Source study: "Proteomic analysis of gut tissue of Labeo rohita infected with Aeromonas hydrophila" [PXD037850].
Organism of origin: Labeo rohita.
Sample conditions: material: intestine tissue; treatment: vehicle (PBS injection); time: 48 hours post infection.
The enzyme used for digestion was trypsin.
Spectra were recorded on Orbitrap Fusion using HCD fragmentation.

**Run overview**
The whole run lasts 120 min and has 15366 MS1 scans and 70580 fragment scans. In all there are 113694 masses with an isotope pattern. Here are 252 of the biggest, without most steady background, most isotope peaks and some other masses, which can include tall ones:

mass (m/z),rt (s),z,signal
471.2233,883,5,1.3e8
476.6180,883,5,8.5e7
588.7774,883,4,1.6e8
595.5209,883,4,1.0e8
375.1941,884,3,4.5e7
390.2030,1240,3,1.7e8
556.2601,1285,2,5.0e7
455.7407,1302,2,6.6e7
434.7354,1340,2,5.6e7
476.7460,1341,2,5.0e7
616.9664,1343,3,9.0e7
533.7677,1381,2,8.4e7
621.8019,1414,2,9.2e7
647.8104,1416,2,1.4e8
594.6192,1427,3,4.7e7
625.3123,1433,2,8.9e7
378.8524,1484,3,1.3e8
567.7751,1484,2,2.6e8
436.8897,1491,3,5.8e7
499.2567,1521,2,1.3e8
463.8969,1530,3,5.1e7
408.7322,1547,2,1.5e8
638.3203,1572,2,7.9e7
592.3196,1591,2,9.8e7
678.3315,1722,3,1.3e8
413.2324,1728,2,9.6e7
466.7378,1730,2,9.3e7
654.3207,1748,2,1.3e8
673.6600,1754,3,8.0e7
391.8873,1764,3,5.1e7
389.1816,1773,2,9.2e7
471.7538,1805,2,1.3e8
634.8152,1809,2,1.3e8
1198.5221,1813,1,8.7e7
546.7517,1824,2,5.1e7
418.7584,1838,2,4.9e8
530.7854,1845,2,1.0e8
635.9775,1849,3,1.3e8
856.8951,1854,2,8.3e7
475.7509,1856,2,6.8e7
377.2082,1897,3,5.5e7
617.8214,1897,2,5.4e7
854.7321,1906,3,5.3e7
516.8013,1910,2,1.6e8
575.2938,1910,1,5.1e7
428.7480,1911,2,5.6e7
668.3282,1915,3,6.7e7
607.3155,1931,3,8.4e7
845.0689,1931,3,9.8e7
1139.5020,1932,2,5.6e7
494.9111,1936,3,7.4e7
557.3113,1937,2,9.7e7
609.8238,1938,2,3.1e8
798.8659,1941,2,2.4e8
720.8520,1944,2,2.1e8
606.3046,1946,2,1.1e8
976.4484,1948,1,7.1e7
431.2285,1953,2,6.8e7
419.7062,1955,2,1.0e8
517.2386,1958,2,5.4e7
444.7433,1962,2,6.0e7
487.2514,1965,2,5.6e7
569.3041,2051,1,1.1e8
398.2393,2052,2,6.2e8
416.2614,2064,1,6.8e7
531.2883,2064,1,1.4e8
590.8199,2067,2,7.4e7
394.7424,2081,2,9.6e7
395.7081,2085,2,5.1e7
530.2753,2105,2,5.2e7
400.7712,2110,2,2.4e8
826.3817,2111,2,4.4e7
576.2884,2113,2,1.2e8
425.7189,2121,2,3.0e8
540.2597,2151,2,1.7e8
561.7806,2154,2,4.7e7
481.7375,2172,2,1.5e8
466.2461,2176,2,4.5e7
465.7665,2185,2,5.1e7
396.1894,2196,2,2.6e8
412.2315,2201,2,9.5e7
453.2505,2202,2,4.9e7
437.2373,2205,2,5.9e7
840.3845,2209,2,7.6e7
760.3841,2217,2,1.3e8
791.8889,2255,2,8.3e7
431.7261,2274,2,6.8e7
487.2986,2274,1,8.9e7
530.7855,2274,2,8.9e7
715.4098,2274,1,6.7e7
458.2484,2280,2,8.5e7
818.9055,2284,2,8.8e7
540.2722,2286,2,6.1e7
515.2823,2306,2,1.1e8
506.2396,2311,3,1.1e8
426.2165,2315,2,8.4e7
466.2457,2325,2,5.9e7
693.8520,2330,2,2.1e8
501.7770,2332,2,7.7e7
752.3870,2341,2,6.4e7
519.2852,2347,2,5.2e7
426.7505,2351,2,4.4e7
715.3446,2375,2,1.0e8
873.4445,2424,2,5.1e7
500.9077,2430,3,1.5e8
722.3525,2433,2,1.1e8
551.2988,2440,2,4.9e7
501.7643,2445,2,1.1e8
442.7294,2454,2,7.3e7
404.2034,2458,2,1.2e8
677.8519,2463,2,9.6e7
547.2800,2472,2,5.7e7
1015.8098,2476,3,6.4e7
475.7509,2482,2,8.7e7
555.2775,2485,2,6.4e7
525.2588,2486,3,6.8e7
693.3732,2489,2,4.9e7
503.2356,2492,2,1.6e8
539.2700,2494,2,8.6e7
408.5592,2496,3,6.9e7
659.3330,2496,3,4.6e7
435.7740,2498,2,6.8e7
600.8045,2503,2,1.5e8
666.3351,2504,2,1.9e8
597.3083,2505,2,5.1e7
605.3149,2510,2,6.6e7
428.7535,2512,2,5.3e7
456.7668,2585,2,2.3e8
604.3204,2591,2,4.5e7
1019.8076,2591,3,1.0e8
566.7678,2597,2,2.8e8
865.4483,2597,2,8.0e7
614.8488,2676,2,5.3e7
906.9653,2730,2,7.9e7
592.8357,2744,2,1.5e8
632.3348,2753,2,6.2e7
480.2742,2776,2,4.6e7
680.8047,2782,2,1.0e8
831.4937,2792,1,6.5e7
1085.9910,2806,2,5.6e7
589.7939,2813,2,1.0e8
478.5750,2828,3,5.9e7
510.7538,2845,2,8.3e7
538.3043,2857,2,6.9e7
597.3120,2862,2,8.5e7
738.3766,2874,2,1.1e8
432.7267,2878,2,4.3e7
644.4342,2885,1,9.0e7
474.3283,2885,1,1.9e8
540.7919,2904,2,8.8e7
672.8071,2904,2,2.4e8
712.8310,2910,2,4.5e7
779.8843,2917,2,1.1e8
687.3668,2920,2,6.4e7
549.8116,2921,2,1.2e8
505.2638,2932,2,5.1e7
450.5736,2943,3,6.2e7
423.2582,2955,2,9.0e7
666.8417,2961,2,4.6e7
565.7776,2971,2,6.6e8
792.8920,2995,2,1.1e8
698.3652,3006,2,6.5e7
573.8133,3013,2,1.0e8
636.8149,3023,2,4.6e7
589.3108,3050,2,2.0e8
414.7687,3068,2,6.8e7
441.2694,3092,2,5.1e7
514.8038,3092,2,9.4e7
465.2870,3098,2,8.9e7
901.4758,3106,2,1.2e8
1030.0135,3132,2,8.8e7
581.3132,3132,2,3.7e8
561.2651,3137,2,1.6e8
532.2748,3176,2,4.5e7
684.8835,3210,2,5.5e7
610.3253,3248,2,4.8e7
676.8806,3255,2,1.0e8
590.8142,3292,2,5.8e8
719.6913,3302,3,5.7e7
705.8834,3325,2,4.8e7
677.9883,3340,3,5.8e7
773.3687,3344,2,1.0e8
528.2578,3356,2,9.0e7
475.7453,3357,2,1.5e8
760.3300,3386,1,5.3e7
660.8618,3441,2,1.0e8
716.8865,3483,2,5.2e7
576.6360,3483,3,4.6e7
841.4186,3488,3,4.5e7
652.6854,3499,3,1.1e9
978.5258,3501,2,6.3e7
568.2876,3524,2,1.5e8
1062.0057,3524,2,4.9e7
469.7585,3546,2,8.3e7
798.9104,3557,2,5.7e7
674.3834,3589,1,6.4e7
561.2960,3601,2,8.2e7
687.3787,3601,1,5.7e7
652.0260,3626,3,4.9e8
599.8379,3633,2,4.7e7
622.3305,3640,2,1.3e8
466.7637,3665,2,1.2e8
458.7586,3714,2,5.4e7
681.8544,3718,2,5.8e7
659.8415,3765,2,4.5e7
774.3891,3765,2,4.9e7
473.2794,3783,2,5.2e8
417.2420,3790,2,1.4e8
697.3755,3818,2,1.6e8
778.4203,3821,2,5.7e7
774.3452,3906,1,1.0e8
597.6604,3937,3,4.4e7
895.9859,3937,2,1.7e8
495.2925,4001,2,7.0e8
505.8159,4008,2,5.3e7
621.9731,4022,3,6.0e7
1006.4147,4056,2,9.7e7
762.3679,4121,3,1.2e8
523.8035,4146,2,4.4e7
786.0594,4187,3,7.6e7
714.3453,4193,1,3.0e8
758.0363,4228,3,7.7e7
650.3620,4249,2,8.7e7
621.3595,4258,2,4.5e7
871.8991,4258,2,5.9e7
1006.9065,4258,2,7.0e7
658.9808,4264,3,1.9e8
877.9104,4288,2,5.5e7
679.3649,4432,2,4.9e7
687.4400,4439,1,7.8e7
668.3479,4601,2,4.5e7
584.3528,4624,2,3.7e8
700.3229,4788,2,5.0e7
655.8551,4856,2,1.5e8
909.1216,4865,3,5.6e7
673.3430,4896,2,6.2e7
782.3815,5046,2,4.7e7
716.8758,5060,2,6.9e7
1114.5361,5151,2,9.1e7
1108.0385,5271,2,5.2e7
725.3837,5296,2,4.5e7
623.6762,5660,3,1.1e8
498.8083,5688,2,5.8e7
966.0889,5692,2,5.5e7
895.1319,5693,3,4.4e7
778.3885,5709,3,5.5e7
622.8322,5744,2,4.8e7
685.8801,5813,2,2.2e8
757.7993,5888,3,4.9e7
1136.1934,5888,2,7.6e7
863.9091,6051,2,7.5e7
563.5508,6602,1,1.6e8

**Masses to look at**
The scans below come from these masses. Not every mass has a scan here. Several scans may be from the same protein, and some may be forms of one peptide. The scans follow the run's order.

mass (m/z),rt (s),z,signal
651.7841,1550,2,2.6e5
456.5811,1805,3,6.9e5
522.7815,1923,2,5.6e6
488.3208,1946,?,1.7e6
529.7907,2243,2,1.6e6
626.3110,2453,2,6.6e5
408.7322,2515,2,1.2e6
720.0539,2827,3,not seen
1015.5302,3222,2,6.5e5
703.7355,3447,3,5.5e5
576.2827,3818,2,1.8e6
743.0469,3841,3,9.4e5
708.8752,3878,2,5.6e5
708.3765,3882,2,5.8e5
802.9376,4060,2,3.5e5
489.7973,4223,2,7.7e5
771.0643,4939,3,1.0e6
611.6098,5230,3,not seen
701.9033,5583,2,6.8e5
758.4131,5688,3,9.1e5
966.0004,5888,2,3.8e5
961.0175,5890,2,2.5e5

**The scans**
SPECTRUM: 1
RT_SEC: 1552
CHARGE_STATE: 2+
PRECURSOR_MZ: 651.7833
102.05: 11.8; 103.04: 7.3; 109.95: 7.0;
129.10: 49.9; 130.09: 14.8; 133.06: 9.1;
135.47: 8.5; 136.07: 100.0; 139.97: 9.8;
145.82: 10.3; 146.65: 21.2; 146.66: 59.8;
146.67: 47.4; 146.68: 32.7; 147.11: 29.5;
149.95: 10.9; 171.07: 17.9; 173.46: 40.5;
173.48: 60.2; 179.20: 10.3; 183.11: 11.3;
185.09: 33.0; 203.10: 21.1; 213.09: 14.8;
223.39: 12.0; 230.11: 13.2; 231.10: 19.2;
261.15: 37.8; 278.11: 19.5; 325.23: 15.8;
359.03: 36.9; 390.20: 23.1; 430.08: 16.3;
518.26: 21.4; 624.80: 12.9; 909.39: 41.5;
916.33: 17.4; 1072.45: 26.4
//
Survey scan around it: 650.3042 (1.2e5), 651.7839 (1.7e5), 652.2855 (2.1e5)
Best hit: ETYNNYQENK 99%
Fragment assignments: {"a1": 102.05, "y1-H2O": 129.10, "y1-NH3": 130.09, "imm Y": 136.07, "y1": 147.11, "a2": 203.10, "b2-H2O": 213.09, "b2": 231.10, "y2": 261.15, "y3": 390.20, "y4": 518.26, "y7": 909.39, "y8": 1072.45}

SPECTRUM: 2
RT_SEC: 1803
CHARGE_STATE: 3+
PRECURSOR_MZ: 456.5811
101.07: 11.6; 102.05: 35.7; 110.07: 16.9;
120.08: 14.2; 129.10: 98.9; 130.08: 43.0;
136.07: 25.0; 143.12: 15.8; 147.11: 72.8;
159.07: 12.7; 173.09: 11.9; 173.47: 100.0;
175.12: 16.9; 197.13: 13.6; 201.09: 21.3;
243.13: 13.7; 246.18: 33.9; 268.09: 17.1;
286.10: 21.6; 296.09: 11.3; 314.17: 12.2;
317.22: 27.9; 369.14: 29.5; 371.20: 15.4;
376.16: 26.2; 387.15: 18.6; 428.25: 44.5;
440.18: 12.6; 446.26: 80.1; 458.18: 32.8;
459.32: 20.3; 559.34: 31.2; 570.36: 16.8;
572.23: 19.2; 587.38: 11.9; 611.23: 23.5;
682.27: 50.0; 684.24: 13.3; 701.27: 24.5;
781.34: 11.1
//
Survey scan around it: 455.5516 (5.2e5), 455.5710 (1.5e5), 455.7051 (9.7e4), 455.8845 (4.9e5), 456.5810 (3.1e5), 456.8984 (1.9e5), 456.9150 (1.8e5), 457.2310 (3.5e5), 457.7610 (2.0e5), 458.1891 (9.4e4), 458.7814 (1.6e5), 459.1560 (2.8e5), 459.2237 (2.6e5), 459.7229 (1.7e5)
Best hit: DATHDAAVQALKK 90%
Fragment assignments: {"imm Q": 101.07, "imm H": 110.07, "y1-H2O": 129.10, "y1-NH3": 130.08, "y1": 147.11, "a2": 159.07, "y4": 459.32, "y5-NH3": 570.36, "y5": 587.38, "b6": 611.23, "b7": 682.27, "b8": 781.34}

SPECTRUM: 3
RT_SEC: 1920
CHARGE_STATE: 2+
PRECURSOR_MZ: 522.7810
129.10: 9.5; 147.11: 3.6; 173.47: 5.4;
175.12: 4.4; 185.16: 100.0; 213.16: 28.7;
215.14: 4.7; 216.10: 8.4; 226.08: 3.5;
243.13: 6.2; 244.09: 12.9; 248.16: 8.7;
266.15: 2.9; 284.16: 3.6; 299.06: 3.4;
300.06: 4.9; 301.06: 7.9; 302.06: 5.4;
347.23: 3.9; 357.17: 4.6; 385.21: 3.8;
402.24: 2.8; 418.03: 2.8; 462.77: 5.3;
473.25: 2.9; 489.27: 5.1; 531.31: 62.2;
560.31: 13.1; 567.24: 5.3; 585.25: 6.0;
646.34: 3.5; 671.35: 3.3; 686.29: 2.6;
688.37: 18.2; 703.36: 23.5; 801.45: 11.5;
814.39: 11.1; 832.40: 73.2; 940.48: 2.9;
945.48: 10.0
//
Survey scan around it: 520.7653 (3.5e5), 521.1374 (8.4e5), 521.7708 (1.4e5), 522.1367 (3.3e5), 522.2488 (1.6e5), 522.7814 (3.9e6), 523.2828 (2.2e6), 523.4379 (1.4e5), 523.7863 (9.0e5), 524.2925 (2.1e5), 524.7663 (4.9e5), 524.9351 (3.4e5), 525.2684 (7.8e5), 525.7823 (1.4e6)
Best hit: VIEGDPSVTK 99%
Fragment assignments: {"y1-H2O": 129.10, "y1": 147.11, "a2": 185.16, "b2": 213.16, "int(IE-CO)": 215.14, "int(IE)": 243.13, "y2": 248.16, "int(PSV)": 284.16, "y3": 347.23, "int(PSVT)": 385.21, "y9++": 473.25, "y5": 531.31, "y6": 646.34, "y7": 703.36, "y8-H2O": 814.39, "y8": 832.40, "y9": 945.48}

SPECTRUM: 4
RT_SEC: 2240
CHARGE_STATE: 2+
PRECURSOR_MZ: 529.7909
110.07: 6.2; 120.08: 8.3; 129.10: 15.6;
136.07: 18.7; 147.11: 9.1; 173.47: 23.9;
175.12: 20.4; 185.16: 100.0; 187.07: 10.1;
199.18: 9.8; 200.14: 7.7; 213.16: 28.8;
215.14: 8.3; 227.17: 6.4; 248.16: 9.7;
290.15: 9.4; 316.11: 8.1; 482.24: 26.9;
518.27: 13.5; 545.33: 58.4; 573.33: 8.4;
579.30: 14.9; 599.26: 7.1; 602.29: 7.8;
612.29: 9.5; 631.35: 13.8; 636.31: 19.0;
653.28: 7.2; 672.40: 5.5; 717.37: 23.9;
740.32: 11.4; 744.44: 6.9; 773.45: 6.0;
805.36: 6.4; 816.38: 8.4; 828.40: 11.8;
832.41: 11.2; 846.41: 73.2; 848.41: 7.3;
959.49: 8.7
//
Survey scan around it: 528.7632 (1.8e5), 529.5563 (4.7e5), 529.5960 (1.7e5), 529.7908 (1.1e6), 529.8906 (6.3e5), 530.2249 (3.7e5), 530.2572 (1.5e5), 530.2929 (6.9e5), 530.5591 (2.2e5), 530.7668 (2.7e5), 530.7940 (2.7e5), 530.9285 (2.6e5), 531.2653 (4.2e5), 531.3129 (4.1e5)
Best hit: VIEGDPSITK 99%
Fragment assignments: {"y1-H2O": 129.10, "y1": 147.11, "a2": 185.16, "int(EG)": 187.07, "b2": 213.16, "int(IT)": 215.14, "y2": 248.16, "y5": 545.33, "y7": 717.37, "y8-H2O": 828.40, "y8": 846.41, "y9": 959.49}

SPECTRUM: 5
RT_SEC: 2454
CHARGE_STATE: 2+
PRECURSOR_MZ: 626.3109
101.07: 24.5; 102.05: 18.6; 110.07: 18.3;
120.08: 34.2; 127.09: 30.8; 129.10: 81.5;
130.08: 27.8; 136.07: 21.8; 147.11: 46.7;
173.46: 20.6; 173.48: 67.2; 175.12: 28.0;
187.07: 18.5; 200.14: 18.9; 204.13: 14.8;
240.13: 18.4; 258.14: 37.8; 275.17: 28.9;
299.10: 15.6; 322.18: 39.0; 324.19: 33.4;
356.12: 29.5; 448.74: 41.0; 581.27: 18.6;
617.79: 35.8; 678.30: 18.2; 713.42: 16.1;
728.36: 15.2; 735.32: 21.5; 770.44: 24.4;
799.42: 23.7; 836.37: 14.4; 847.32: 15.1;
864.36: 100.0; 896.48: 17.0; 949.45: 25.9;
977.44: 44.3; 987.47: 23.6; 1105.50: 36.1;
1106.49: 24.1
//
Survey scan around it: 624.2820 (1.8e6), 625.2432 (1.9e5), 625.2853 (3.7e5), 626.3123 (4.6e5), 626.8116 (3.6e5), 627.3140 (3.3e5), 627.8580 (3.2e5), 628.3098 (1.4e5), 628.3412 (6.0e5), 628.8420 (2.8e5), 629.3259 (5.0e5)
Best hit: RNEFMGELQK 90%
Fragment assignments: {"imm Q": 101.07, "imm E": 102.05, "imm F": 120.08, "y1-H2O": 129.10, "y1-NH3": 130.08, "y1": 147.11, "y2-NH3": 258.14, "y2": 275.17, "precursor-NH3++": 617.79, "b5": 678.30, "b6": 735.32, "a7": 836.37, "b7": 864.36, "a8": 949.45, "b8": 977.44, "b9": 1105.50}

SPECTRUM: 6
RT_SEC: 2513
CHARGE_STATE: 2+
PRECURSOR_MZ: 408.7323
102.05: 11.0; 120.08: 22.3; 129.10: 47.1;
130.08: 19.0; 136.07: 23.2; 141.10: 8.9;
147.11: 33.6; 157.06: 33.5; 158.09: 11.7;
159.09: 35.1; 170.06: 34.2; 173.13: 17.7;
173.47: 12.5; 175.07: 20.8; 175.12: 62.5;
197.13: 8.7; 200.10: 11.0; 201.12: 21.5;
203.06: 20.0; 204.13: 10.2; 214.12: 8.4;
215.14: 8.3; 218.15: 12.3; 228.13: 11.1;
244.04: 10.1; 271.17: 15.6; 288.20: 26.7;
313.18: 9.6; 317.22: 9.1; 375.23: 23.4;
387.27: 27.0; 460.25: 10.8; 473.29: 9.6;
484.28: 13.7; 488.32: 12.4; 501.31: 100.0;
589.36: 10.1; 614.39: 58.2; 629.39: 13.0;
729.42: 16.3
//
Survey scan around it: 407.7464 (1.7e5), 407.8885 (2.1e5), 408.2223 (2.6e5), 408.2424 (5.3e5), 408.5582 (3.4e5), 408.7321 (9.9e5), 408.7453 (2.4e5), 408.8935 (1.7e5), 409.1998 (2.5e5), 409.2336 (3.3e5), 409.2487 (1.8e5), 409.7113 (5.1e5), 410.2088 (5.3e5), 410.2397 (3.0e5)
Best hit: SDINVLR 99%
Fragment assignments: {"y1-NH3": 158.09, "a2": 175.07, "y1": 175.12, "b2": 203.06, "int(NV)": 214.12, "int(IN)": 228.13, "y2-NH3": 271.17, "y2": 288.20, "y3": 387.27, "y4-NH3": 484.28, "y4": 501.31, "y5": 614.39, "y6": 729.42}

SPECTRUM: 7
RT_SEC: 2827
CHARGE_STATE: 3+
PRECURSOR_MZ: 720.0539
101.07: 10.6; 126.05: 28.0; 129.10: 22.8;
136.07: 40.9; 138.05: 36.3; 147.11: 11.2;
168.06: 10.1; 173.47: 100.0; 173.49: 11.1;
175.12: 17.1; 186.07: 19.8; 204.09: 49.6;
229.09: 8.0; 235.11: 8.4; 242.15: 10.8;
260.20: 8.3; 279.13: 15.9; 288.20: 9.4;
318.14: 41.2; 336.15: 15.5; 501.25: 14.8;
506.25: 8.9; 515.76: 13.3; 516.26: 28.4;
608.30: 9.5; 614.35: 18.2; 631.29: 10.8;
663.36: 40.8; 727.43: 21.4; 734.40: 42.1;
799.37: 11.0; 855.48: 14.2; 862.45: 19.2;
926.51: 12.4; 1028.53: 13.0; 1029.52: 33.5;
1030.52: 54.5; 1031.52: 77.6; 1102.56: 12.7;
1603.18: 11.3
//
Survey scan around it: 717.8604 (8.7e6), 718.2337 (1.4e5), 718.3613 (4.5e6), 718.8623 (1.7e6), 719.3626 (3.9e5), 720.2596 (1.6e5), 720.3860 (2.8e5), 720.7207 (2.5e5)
Best hit: KTAAELLQAQNQQAGSSATLK 90%
Fragment assignments: {"imm Q": 101.07, "y1-H2O": 129.10, "y1": 147.11, "y2": 260.20, "y12-NH3++": 608.30, "b6": 614.35, "y7": 663.36, "b7": 727.43, "y8": 734.40, "b8": 855.48, "y9": 862.45, "b9": 926.51}

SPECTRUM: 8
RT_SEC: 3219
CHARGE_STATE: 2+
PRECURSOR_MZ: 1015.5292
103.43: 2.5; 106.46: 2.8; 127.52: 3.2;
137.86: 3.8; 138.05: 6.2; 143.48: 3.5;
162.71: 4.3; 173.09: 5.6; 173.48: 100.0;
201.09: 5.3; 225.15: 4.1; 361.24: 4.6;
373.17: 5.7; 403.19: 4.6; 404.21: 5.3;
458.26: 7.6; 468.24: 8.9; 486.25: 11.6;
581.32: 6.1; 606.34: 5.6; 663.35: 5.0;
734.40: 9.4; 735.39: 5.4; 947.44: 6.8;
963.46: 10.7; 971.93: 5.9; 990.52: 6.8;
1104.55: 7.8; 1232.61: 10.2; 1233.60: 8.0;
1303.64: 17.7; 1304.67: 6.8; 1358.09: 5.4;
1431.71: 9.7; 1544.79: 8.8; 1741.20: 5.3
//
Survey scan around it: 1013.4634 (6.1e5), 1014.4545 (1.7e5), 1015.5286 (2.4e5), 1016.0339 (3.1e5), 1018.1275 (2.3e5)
Relative to scan 7, the neutral mass is about 128.10 Da lighter. The peaks in common include scan 7's y7 and y8. Shifted by that mass: scan 7's b6 to 486.25 (b5 here).
Best hit: TAAELLQAQNQQAGSSATLK 99%
Fragment assignments: {"b2": 173.09, "y3": 361.24, "b4": 373.17, "a5": 458.26, "b5-H2O": 468.24, "b5": 486.25, "b6-H2O": 581.32, "y6": 606.34, "y7": 663.35, "y8": 734.40, "y10": 990.52, "y11": 1104.55, "y12": 1232.61, "y13": 1303.64, "y14": 1431.71, "y15": 1544.79}

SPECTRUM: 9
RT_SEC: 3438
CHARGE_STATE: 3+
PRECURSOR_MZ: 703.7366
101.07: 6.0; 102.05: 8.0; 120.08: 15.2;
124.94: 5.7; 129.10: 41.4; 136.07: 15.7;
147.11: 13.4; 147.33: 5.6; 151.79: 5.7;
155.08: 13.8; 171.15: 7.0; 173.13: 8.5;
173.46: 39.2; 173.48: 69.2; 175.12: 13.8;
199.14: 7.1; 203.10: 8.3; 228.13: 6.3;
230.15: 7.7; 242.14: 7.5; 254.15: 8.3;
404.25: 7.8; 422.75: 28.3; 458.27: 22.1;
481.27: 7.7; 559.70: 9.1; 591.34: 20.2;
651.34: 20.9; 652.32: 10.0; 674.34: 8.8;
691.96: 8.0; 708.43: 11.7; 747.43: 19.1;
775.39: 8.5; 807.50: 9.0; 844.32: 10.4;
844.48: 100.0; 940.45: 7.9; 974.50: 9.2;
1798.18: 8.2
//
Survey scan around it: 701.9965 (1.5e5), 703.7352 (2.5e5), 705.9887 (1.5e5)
Best hit: VVKPGVQVVETEPGVTTLTR 90%
Fragment assignments: {"imm Q": 101.07, "imm E": 102.05, "a2": 171.15, "y1": 175.12, "b2": 199.14, "int(PGV)": 254.15, "b8++": 404.25, "y8++": 422.75, "int(PGVQV)": 481.27, "y5": 591.34, "b7": 708.43, "y7": 747.43, "b8": 807.50, "y8": 844.48}

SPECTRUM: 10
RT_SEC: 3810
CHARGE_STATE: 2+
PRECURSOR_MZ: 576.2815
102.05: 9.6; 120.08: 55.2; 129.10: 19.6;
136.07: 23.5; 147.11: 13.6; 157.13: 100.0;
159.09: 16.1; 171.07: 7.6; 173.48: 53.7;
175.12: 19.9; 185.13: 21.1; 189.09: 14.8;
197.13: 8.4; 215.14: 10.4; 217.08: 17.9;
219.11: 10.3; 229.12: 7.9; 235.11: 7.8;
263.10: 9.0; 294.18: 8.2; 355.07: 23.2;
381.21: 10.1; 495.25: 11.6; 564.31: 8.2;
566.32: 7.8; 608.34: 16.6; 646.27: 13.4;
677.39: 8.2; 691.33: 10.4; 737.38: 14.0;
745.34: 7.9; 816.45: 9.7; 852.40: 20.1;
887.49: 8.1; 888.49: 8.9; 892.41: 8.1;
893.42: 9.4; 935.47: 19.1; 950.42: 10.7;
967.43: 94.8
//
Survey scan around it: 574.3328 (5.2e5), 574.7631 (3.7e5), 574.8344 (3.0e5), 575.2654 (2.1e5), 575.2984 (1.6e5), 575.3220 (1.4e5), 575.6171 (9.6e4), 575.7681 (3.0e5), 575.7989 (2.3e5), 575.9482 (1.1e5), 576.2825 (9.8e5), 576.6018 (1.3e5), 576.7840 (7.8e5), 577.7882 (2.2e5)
Best hit: ALDDELNSFK 99%
Fragment assignments: {"imm E": 102.05, "imm F": 120.08, "y1-H2O": 129.10, "y1": 147.11, "a2": 157.13, "b2": 185.13, "int(LD)": 229.12, "int(SF)": 235.11, "y2": 294.18, "y3": 381.21, "y4": 495.25, "y5": 608.34, "y6": 737.38, "y7": 852.40, "y8": 967.43}

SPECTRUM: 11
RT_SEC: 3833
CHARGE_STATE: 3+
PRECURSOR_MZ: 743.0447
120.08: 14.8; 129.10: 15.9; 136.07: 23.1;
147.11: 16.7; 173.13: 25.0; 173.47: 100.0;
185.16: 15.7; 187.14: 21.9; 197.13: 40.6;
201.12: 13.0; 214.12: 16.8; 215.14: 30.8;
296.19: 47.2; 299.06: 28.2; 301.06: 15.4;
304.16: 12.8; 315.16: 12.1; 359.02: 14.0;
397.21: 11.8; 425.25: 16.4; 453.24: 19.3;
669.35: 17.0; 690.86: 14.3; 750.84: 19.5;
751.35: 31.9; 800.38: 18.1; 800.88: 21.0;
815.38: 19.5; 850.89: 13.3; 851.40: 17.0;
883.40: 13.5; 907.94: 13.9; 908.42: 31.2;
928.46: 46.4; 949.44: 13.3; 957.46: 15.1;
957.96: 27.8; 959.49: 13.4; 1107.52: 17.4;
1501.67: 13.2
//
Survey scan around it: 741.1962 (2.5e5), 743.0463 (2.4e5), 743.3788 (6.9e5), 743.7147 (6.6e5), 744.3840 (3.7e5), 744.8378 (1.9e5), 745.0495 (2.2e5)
Best hit: LTVVNTVGFGDQINKEDSYK 99%
Fragment assignments: {"imm F": 120.08, "y1-H2O": 129.10, "imm Y": 136.07, "y1": 147.11, "int(TV-CO)": 173.13, "a2": 187.14, "b2-H2O": 197.13, "int(TV)": 201.12, "int(VN)": 214.12, "b2": 215.14, "b3-H2O": 296.19, "int(VGF)": 304.16, "int(VNT)": 315.16, "y3": 397.21, "y13++": 750.84, "y6-H2O": 751.35, "y14++": 800.38, "y14++ M+1": 800.88, "y15++": 850.89, "y15++ M+1": 851.40, "y7": 883.40, "y16++": 907.94, "y17++": 957.46, "y17++ M+1": 957.96, "b18++": 959.49, "y9-NH3": 1107.52}

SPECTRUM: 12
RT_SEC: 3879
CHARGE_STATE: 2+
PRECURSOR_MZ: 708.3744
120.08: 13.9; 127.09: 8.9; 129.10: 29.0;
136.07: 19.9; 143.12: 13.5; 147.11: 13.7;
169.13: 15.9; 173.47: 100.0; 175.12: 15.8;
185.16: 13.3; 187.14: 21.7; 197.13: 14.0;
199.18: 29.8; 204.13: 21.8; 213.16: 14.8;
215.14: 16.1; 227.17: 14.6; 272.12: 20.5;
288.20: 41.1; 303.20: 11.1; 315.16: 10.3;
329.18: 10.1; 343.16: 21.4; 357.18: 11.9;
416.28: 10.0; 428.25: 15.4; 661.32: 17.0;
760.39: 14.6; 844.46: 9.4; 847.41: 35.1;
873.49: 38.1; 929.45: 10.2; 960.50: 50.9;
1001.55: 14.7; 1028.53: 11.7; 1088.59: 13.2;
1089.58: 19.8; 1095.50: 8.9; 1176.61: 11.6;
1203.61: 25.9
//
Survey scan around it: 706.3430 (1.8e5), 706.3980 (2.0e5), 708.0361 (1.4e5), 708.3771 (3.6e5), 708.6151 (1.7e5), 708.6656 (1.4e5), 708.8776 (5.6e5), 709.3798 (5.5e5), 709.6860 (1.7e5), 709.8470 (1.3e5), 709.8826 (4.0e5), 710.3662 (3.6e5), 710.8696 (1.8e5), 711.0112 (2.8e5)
Best hit: VGDAILSVNGSDLR 90%
Fragment assignments: {"a2": 129.10, "y1": 175.12, "b3": 272.12, "y2": 288.20, "a4": 315.16, "b4": 343.16, "int(GDAI)": 357.18, "y6": 661.32, "y7": 760.39, "y8": 847.41, "y9": 960.50}

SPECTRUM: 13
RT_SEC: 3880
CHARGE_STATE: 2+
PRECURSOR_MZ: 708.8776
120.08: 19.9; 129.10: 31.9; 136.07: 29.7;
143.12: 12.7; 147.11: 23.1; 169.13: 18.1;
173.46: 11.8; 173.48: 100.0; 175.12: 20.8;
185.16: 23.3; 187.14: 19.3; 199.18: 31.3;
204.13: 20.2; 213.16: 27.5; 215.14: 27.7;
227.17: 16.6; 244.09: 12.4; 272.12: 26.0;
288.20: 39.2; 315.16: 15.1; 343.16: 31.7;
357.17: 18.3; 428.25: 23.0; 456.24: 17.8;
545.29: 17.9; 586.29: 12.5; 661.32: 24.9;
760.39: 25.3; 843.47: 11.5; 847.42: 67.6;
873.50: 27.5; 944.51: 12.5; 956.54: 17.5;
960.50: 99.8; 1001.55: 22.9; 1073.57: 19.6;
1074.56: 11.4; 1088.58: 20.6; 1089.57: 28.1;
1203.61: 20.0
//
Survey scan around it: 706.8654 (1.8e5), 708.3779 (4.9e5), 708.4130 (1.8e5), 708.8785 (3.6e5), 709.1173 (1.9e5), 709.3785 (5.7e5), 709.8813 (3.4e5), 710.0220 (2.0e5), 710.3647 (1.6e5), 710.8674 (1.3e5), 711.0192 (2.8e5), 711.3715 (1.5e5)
Best hit: VGDAILSVNGSDLR picked at isotope +1 99%
Fragment assignments: {"a2": 129.10, "y1": 175.12, "int(GDA)": 244.09, "b3": 272.12, "y2": 288.20, "a4": 315.16, "b4": 343.16, "int(GDAI)": 357.17, "a5": 428.25, "b5": 456.24, "y6": 661.32, "y7": 760.39, "y8": 847.42, "y9": 960.50}

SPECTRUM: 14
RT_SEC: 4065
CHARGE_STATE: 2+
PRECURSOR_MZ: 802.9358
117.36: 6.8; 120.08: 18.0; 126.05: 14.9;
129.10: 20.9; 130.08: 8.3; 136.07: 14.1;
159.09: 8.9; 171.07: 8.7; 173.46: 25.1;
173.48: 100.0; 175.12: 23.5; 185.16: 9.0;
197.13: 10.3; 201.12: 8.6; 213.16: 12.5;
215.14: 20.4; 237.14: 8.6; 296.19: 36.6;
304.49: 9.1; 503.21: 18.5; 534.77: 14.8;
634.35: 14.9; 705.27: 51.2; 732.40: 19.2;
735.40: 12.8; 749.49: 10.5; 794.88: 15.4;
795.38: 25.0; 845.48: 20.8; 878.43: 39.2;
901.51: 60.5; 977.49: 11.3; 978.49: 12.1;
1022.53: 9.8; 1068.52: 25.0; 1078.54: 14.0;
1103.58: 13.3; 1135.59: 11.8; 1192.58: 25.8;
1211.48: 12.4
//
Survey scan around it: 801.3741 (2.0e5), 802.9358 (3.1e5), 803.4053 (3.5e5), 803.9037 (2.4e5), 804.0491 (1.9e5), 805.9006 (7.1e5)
Best hit: LTVVNTVGFGDQINK 90%
Fragment assignments: {"imm F": 120.08, "y1-H2O": 129.10, "y1-NH3": 130.08, "b2-H2O": 197.13, "b2": 215.14, "b3-H2O": 296.19, "y8": 878.43, "y9": 977.49, "y10": 1078.54, "y11": 1192.58}

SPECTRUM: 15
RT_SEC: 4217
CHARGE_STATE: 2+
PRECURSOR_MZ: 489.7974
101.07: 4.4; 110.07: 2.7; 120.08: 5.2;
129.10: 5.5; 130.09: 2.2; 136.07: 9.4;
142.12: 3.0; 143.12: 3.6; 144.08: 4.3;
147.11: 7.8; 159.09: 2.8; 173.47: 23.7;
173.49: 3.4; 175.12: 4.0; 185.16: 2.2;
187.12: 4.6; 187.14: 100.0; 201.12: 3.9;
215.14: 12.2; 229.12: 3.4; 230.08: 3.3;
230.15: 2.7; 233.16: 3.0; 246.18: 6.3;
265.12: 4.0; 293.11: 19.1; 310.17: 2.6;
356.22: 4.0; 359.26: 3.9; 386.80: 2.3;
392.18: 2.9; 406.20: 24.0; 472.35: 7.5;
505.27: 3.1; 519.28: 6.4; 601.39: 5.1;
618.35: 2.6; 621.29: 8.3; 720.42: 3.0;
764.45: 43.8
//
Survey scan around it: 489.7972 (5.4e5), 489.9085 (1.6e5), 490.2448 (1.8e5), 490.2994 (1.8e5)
Best hit: TIYELLVK 99%
Fragment assignments: {"y1-H2O": 129.10, "y1-NH3": 130.09, "imm Y": 136.07, "y1": 147.11, "a2": 187.14, "b2": 215.14, "y2": 246.18, "int(YE-CO)": 265.12, "int(YE)": 293.11, "int(ELL)": 356.22, "y3": 359.26, "int(IYE)": 406.20, "y4": 472.35, "int(IYEL)": 519.28, "y5": 601.39, "y6": 764.45}

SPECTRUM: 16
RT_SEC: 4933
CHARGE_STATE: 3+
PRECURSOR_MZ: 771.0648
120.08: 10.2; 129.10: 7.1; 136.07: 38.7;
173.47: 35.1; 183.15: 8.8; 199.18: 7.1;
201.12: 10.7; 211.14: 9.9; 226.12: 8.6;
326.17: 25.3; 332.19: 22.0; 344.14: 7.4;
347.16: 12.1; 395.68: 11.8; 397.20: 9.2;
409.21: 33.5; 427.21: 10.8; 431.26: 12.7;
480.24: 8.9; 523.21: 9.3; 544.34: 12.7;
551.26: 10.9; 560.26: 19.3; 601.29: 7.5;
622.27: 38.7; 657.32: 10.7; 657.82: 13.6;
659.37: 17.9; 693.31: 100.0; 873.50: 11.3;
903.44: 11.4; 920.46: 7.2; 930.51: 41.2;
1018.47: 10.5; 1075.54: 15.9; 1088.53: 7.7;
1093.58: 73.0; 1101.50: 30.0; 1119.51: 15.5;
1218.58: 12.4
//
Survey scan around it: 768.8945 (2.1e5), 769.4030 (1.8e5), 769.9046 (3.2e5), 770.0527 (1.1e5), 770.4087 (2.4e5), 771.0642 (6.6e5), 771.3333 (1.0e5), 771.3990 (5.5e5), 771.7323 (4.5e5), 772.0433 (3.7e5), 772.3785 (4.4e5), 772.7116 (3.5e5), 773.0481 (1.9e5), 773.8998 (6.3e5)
Best hit: HGC(cam)PAVAPIDTVYGTLDLVNAK 99%
Fragment assignments: {"y1-H2O": 129.10, "imm Y": 136.07, "int(PI-CO)": 183.15, "y2-NH3": 201.12, "int(PI)": 211.14, "int(PID)": 326.17, "y3": 332.19, "b7++": 347.16, "b8++": 395.68, "int(APID)": 397.20, "int(PIDT)": 427.21, "y4": 431.26, "b5": 523.21, "y5": 544.34, "b11-H2O++": 551.26, "b11++": 560.26, "b6": 622.27, "y6": 659.37, "b7": 693.31, "y8": 873.50, "b9": 903.44, "y9": 930.51, "b10": 1018.47, "y10": 1093.58, "b11-H2O": 1101.50, "b11": 1119.51, "b12": 1218.58}

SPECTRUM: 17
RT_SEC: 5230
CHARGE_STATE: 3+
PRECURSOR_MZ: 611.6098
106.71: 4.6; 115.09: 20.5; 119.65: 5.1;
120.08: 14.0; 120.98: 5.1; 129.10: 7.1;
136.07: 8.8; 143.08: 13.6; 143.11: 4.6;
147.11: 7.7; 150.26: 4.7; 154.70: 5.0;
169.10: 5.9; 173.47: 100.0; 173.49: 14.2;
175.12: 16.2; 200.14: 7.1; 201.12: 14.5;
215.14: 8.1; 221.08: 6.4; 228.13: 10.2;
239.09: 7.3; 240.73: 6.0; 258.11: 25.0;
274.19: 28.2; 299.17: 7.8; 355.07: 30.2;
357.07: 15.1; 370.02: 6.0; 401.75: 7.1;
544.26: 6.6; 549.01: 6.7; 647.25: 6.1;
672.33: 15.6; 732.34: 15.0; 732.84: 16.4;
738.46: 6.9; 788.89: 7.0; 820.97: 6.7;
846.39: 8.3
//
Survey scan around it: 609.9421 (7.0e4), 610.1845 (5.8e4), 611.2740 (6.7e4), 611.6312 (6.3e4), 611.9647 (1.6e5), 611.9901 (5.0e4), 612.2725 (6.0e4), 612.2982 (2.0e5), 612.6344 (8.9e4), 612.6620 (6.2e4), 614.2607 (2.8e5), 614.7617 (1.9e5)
Best hit: no reliable match

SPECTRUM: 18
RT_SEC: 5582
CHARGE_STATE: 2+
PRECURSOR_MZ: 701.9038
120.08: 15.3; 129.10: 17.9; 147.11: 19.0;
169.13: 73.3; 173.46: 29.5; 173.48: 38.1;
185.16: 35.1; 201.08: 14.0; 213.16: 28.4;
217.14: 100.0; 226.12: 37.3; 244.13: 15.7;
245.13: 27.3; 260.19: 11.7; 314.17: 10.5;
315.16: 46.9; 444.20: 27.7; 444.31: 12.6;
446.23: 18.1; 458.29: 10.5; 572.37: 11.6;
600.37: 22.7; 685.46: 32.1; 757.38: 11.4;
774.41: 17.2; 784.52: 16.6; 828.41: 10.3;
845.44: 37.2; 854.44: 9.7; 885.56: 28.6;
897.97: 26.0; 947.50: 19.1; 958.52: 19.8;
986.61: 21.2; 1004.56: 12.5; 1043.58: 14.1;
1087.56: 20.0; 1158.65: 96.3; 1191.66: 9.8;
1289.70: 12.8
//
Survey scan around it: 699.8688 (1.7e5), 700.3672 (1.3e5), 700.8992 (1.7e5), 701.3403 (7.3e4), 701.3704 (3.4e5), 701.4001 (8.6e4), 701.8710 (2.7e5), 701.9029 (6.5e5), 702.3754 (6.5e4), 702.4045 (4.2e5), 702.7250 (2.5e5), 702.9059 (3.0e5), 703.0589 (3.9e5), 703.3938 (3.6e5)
Best hit: LMGDTTVLQALLK 99%
Fragment assignments: {"y1-H2O": 129.10, "y1": 147.11, "a2": 217.14, "b2": 245.13, "y2": 260.19, "y4": 444.31, "y5": 572.37, "y6": 685.46, "y7": 784.52, "y8": 885.56, "y9": 986.61, "y11": 1158.65, "y12": 1289.70}

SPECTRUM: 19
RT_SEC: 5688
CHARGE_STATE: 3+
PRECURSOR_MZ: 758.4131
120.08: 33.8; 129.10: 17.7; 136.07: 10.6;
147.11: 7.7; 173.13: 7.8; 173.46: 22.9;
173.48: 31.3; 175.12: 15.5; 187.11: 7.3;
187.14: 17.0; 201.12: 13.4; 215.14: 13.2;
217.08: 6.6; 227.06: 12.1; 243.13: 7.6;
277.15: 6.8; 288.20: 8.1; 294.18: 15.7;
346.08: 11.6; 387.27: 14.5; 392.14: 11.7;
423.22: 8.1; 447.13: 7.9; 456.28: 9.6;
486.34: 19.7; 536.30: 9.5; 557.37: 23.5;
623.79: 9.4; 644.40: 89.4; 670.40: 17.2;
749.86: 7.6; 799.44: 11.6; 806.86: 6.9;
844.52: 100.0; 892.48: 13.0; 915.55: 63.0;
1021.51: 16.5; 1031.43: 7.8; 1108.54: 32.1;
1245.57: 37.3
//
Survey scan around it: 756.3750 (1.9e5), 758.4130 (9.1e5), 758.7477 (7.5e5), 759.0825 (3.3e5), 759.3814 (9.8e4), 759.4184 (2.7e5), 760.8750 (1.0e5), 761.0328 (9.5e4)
Best hit: TIKDVIETDDDLASLSAVVLR 99%
Fragment assignments: {"int(SL-CO)": 173.13, "y1": 175.12, "a2": 187.14, "int(SL)": 201.12, "b2": 215.14, "int(TD)": 217.08, "int(IE)": 243.13, "y2": 288.20, "int(DDD)": 346.08, "y3": 387.27, "int(TDDD)": 447.13, "int(IKDV)": 456.28, "y4": 486.34, "y5": 557.37, "y6": 644.40, "b6": 670.40, "b14-H2O++": 749.86, "b7": 799.44, "y8": 844.52, "y9": 915.55, "b11": 1245.57}

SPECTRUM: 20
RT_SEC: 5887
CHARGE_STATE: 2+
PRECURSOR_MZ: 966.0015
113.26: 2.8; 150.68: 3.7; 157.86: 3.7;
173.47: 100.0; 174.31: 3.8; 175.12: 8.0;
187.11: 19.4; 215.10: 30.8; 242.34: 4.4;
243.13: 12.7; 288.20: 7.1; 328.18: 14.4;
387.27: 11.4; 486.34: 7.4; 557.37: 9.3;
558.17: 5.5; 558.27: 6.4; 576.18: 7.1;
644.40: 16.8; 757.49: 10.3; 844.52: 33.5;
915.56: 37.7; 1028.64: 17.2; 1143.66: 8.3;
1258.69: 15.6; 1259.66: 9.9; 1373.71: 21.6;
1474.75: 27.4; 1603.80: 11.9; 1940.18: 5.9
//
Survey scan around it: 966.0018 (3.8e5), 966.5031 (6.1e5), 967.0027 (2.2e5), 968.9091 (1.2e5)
Compared with scan 19, this peptide measures about 342.23 Da lighter. Recurring here: scan 19's y1, y2, y3, y4, y5, y6, y8 and y9. Shifted by that mass: scan 19's b6 to 328.18 (b3 here).
Best hit: DVIETDDDLASLSAVVLR 99%
Fragment assignments: {"y1": 175.12, "a2": 187.11, "b2": 215.10, "int(IE)": 243.13, "y2": 288.20, "b3": 328.18, "y3": 387.27, "y4": 486.34, "y5": 557.37, "b5": 558.27, "y6": 644.40, "y7": 757.49, "y8": 844.52, "y9": 915.56, "y10": 1028.64, "y11": 1143.66, "y12": 1258.69, "y13": 1373.71, "y14": 1474.75, "y15": 1603.80}

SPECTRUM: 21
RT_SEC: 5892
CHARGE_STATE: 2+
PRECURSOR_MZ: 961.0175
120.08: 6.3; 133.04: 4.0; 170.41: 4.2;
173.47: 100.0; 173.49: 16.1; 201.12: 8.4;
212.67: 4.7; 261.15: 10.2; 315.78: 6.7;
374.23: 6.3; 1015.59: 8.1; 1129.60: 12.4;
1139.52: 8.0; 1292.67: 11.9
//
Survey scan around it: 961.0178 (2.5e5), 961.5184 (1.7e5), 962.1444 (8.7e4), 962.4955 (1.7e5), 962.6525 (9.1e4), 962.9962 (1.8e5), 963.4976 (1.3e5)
Best hit: LSLSDLYNGQLLETLGGK 90%
Fragment assignments: {"b2": 201.12, "y3": 261.15, "y4": 374.23, "y10": 1015.59, "y11": 1129.60, "y12": 1292.67}

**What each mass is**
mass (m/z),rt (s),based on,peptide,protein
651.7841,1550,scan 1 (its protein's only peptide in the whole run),ETYNNYQENK,Tetraspanin (A0ABQ8LTV6) (rests on one peptide)
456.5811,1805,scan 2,DATHDAAVQALKK,Beta-2-syntrophin (A0ABQ8LCU8)
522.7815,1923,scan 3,VIEGDPSVTK,Periostin isoform X1 (A0A498LEZ7)
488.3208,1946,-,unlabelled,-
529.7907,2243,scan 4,VIEGDPSITK,Periostin isoform X1 (A0A498LEZ7)
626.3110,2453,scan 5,RNEFMGELQK,Septin (A0A498LGV3)
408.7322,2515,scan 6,SDINVLR,Periostin isoform X1 (A0A498LEZ7)
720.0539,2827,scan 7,KTAAELLQAQNQQAGSSATLK,Septin (A0A498LGV3)
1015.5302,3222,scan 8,TAAELLQAQNQQAGSSATLK,Septin (A0A498LGV3)
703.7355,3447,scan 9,VVKPGVQVVETEPGVTTLTR,Periostin isoform X1 (A0A498LEZ7)
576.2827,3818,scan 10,ALDDELNSFK,Septin (A0A498LGV3)
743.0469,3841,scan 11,LTVVNTVGFGDQINKEDSYK,Septin (A0A498LGV3)
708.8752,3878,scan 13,VGDAILSVNGSDLR picked at isotope +1,Beta-2-syntrophin (A0ABQ8LCU8)
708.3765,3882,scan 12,VGDAILSVNGSDLR,Beta-2-syntrophin (A0ABQ8LCU8)
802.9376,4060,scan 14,LTVVNTVGFGDQINK,Septin (A0A498LGV3)
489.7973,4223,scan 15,TIYELLVK,Periostin isoform X1 (A0A498LEZ7)
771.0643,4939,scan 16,HGC(cam)PAVAPIDTVYGTLDLVNAK,Periostin isoform X1 (A0A498LEZ7)
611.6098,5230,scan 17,unlabelled,-
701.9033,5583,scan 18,LMGDTTVLQALLK,Periostin isoform X1 (A0A498LEZ7)
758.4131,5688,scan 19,TIKDVIETDDDLASLSAVVLR,Periostin isoform X1 (A0A498LEZ7)
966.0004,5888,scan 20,DVIETDDDLASLSAVVLR,Periostin isoform X1 (A0A498LEZ7)
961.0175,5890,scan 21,LSLSDLYNGQLLETLGGK,Periostin isoform X1 (A0A498LEZ7)

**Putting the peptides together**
- Scans 2, 12 and 13: 2 peptides of Beta-2-syntrophin (H4Q32_018063, A0ABQ8LCU8). These scans cover residues 146-172 of its 517 residues.
- Scans 3, 4, 6, 9, 15, 16, 18, 19, 20 and 21: 10 peptides of Periostin isoform X1 (ROHU_012140, A0A498LEZ7). These scans cover residues 85-106, 231-251, 285-297, 433-450, 493-500, 549-555, 685-694, 698-707 and 829-848 of its 923 residues.
- Scans 5, 7, 8, 10, 11 and 14: 6 peptides of Septin (ROHU_032320, A0A498LGV3). These scans cover residues 70-89, 301-310, 361-370 and 373-393 of its 400 residues.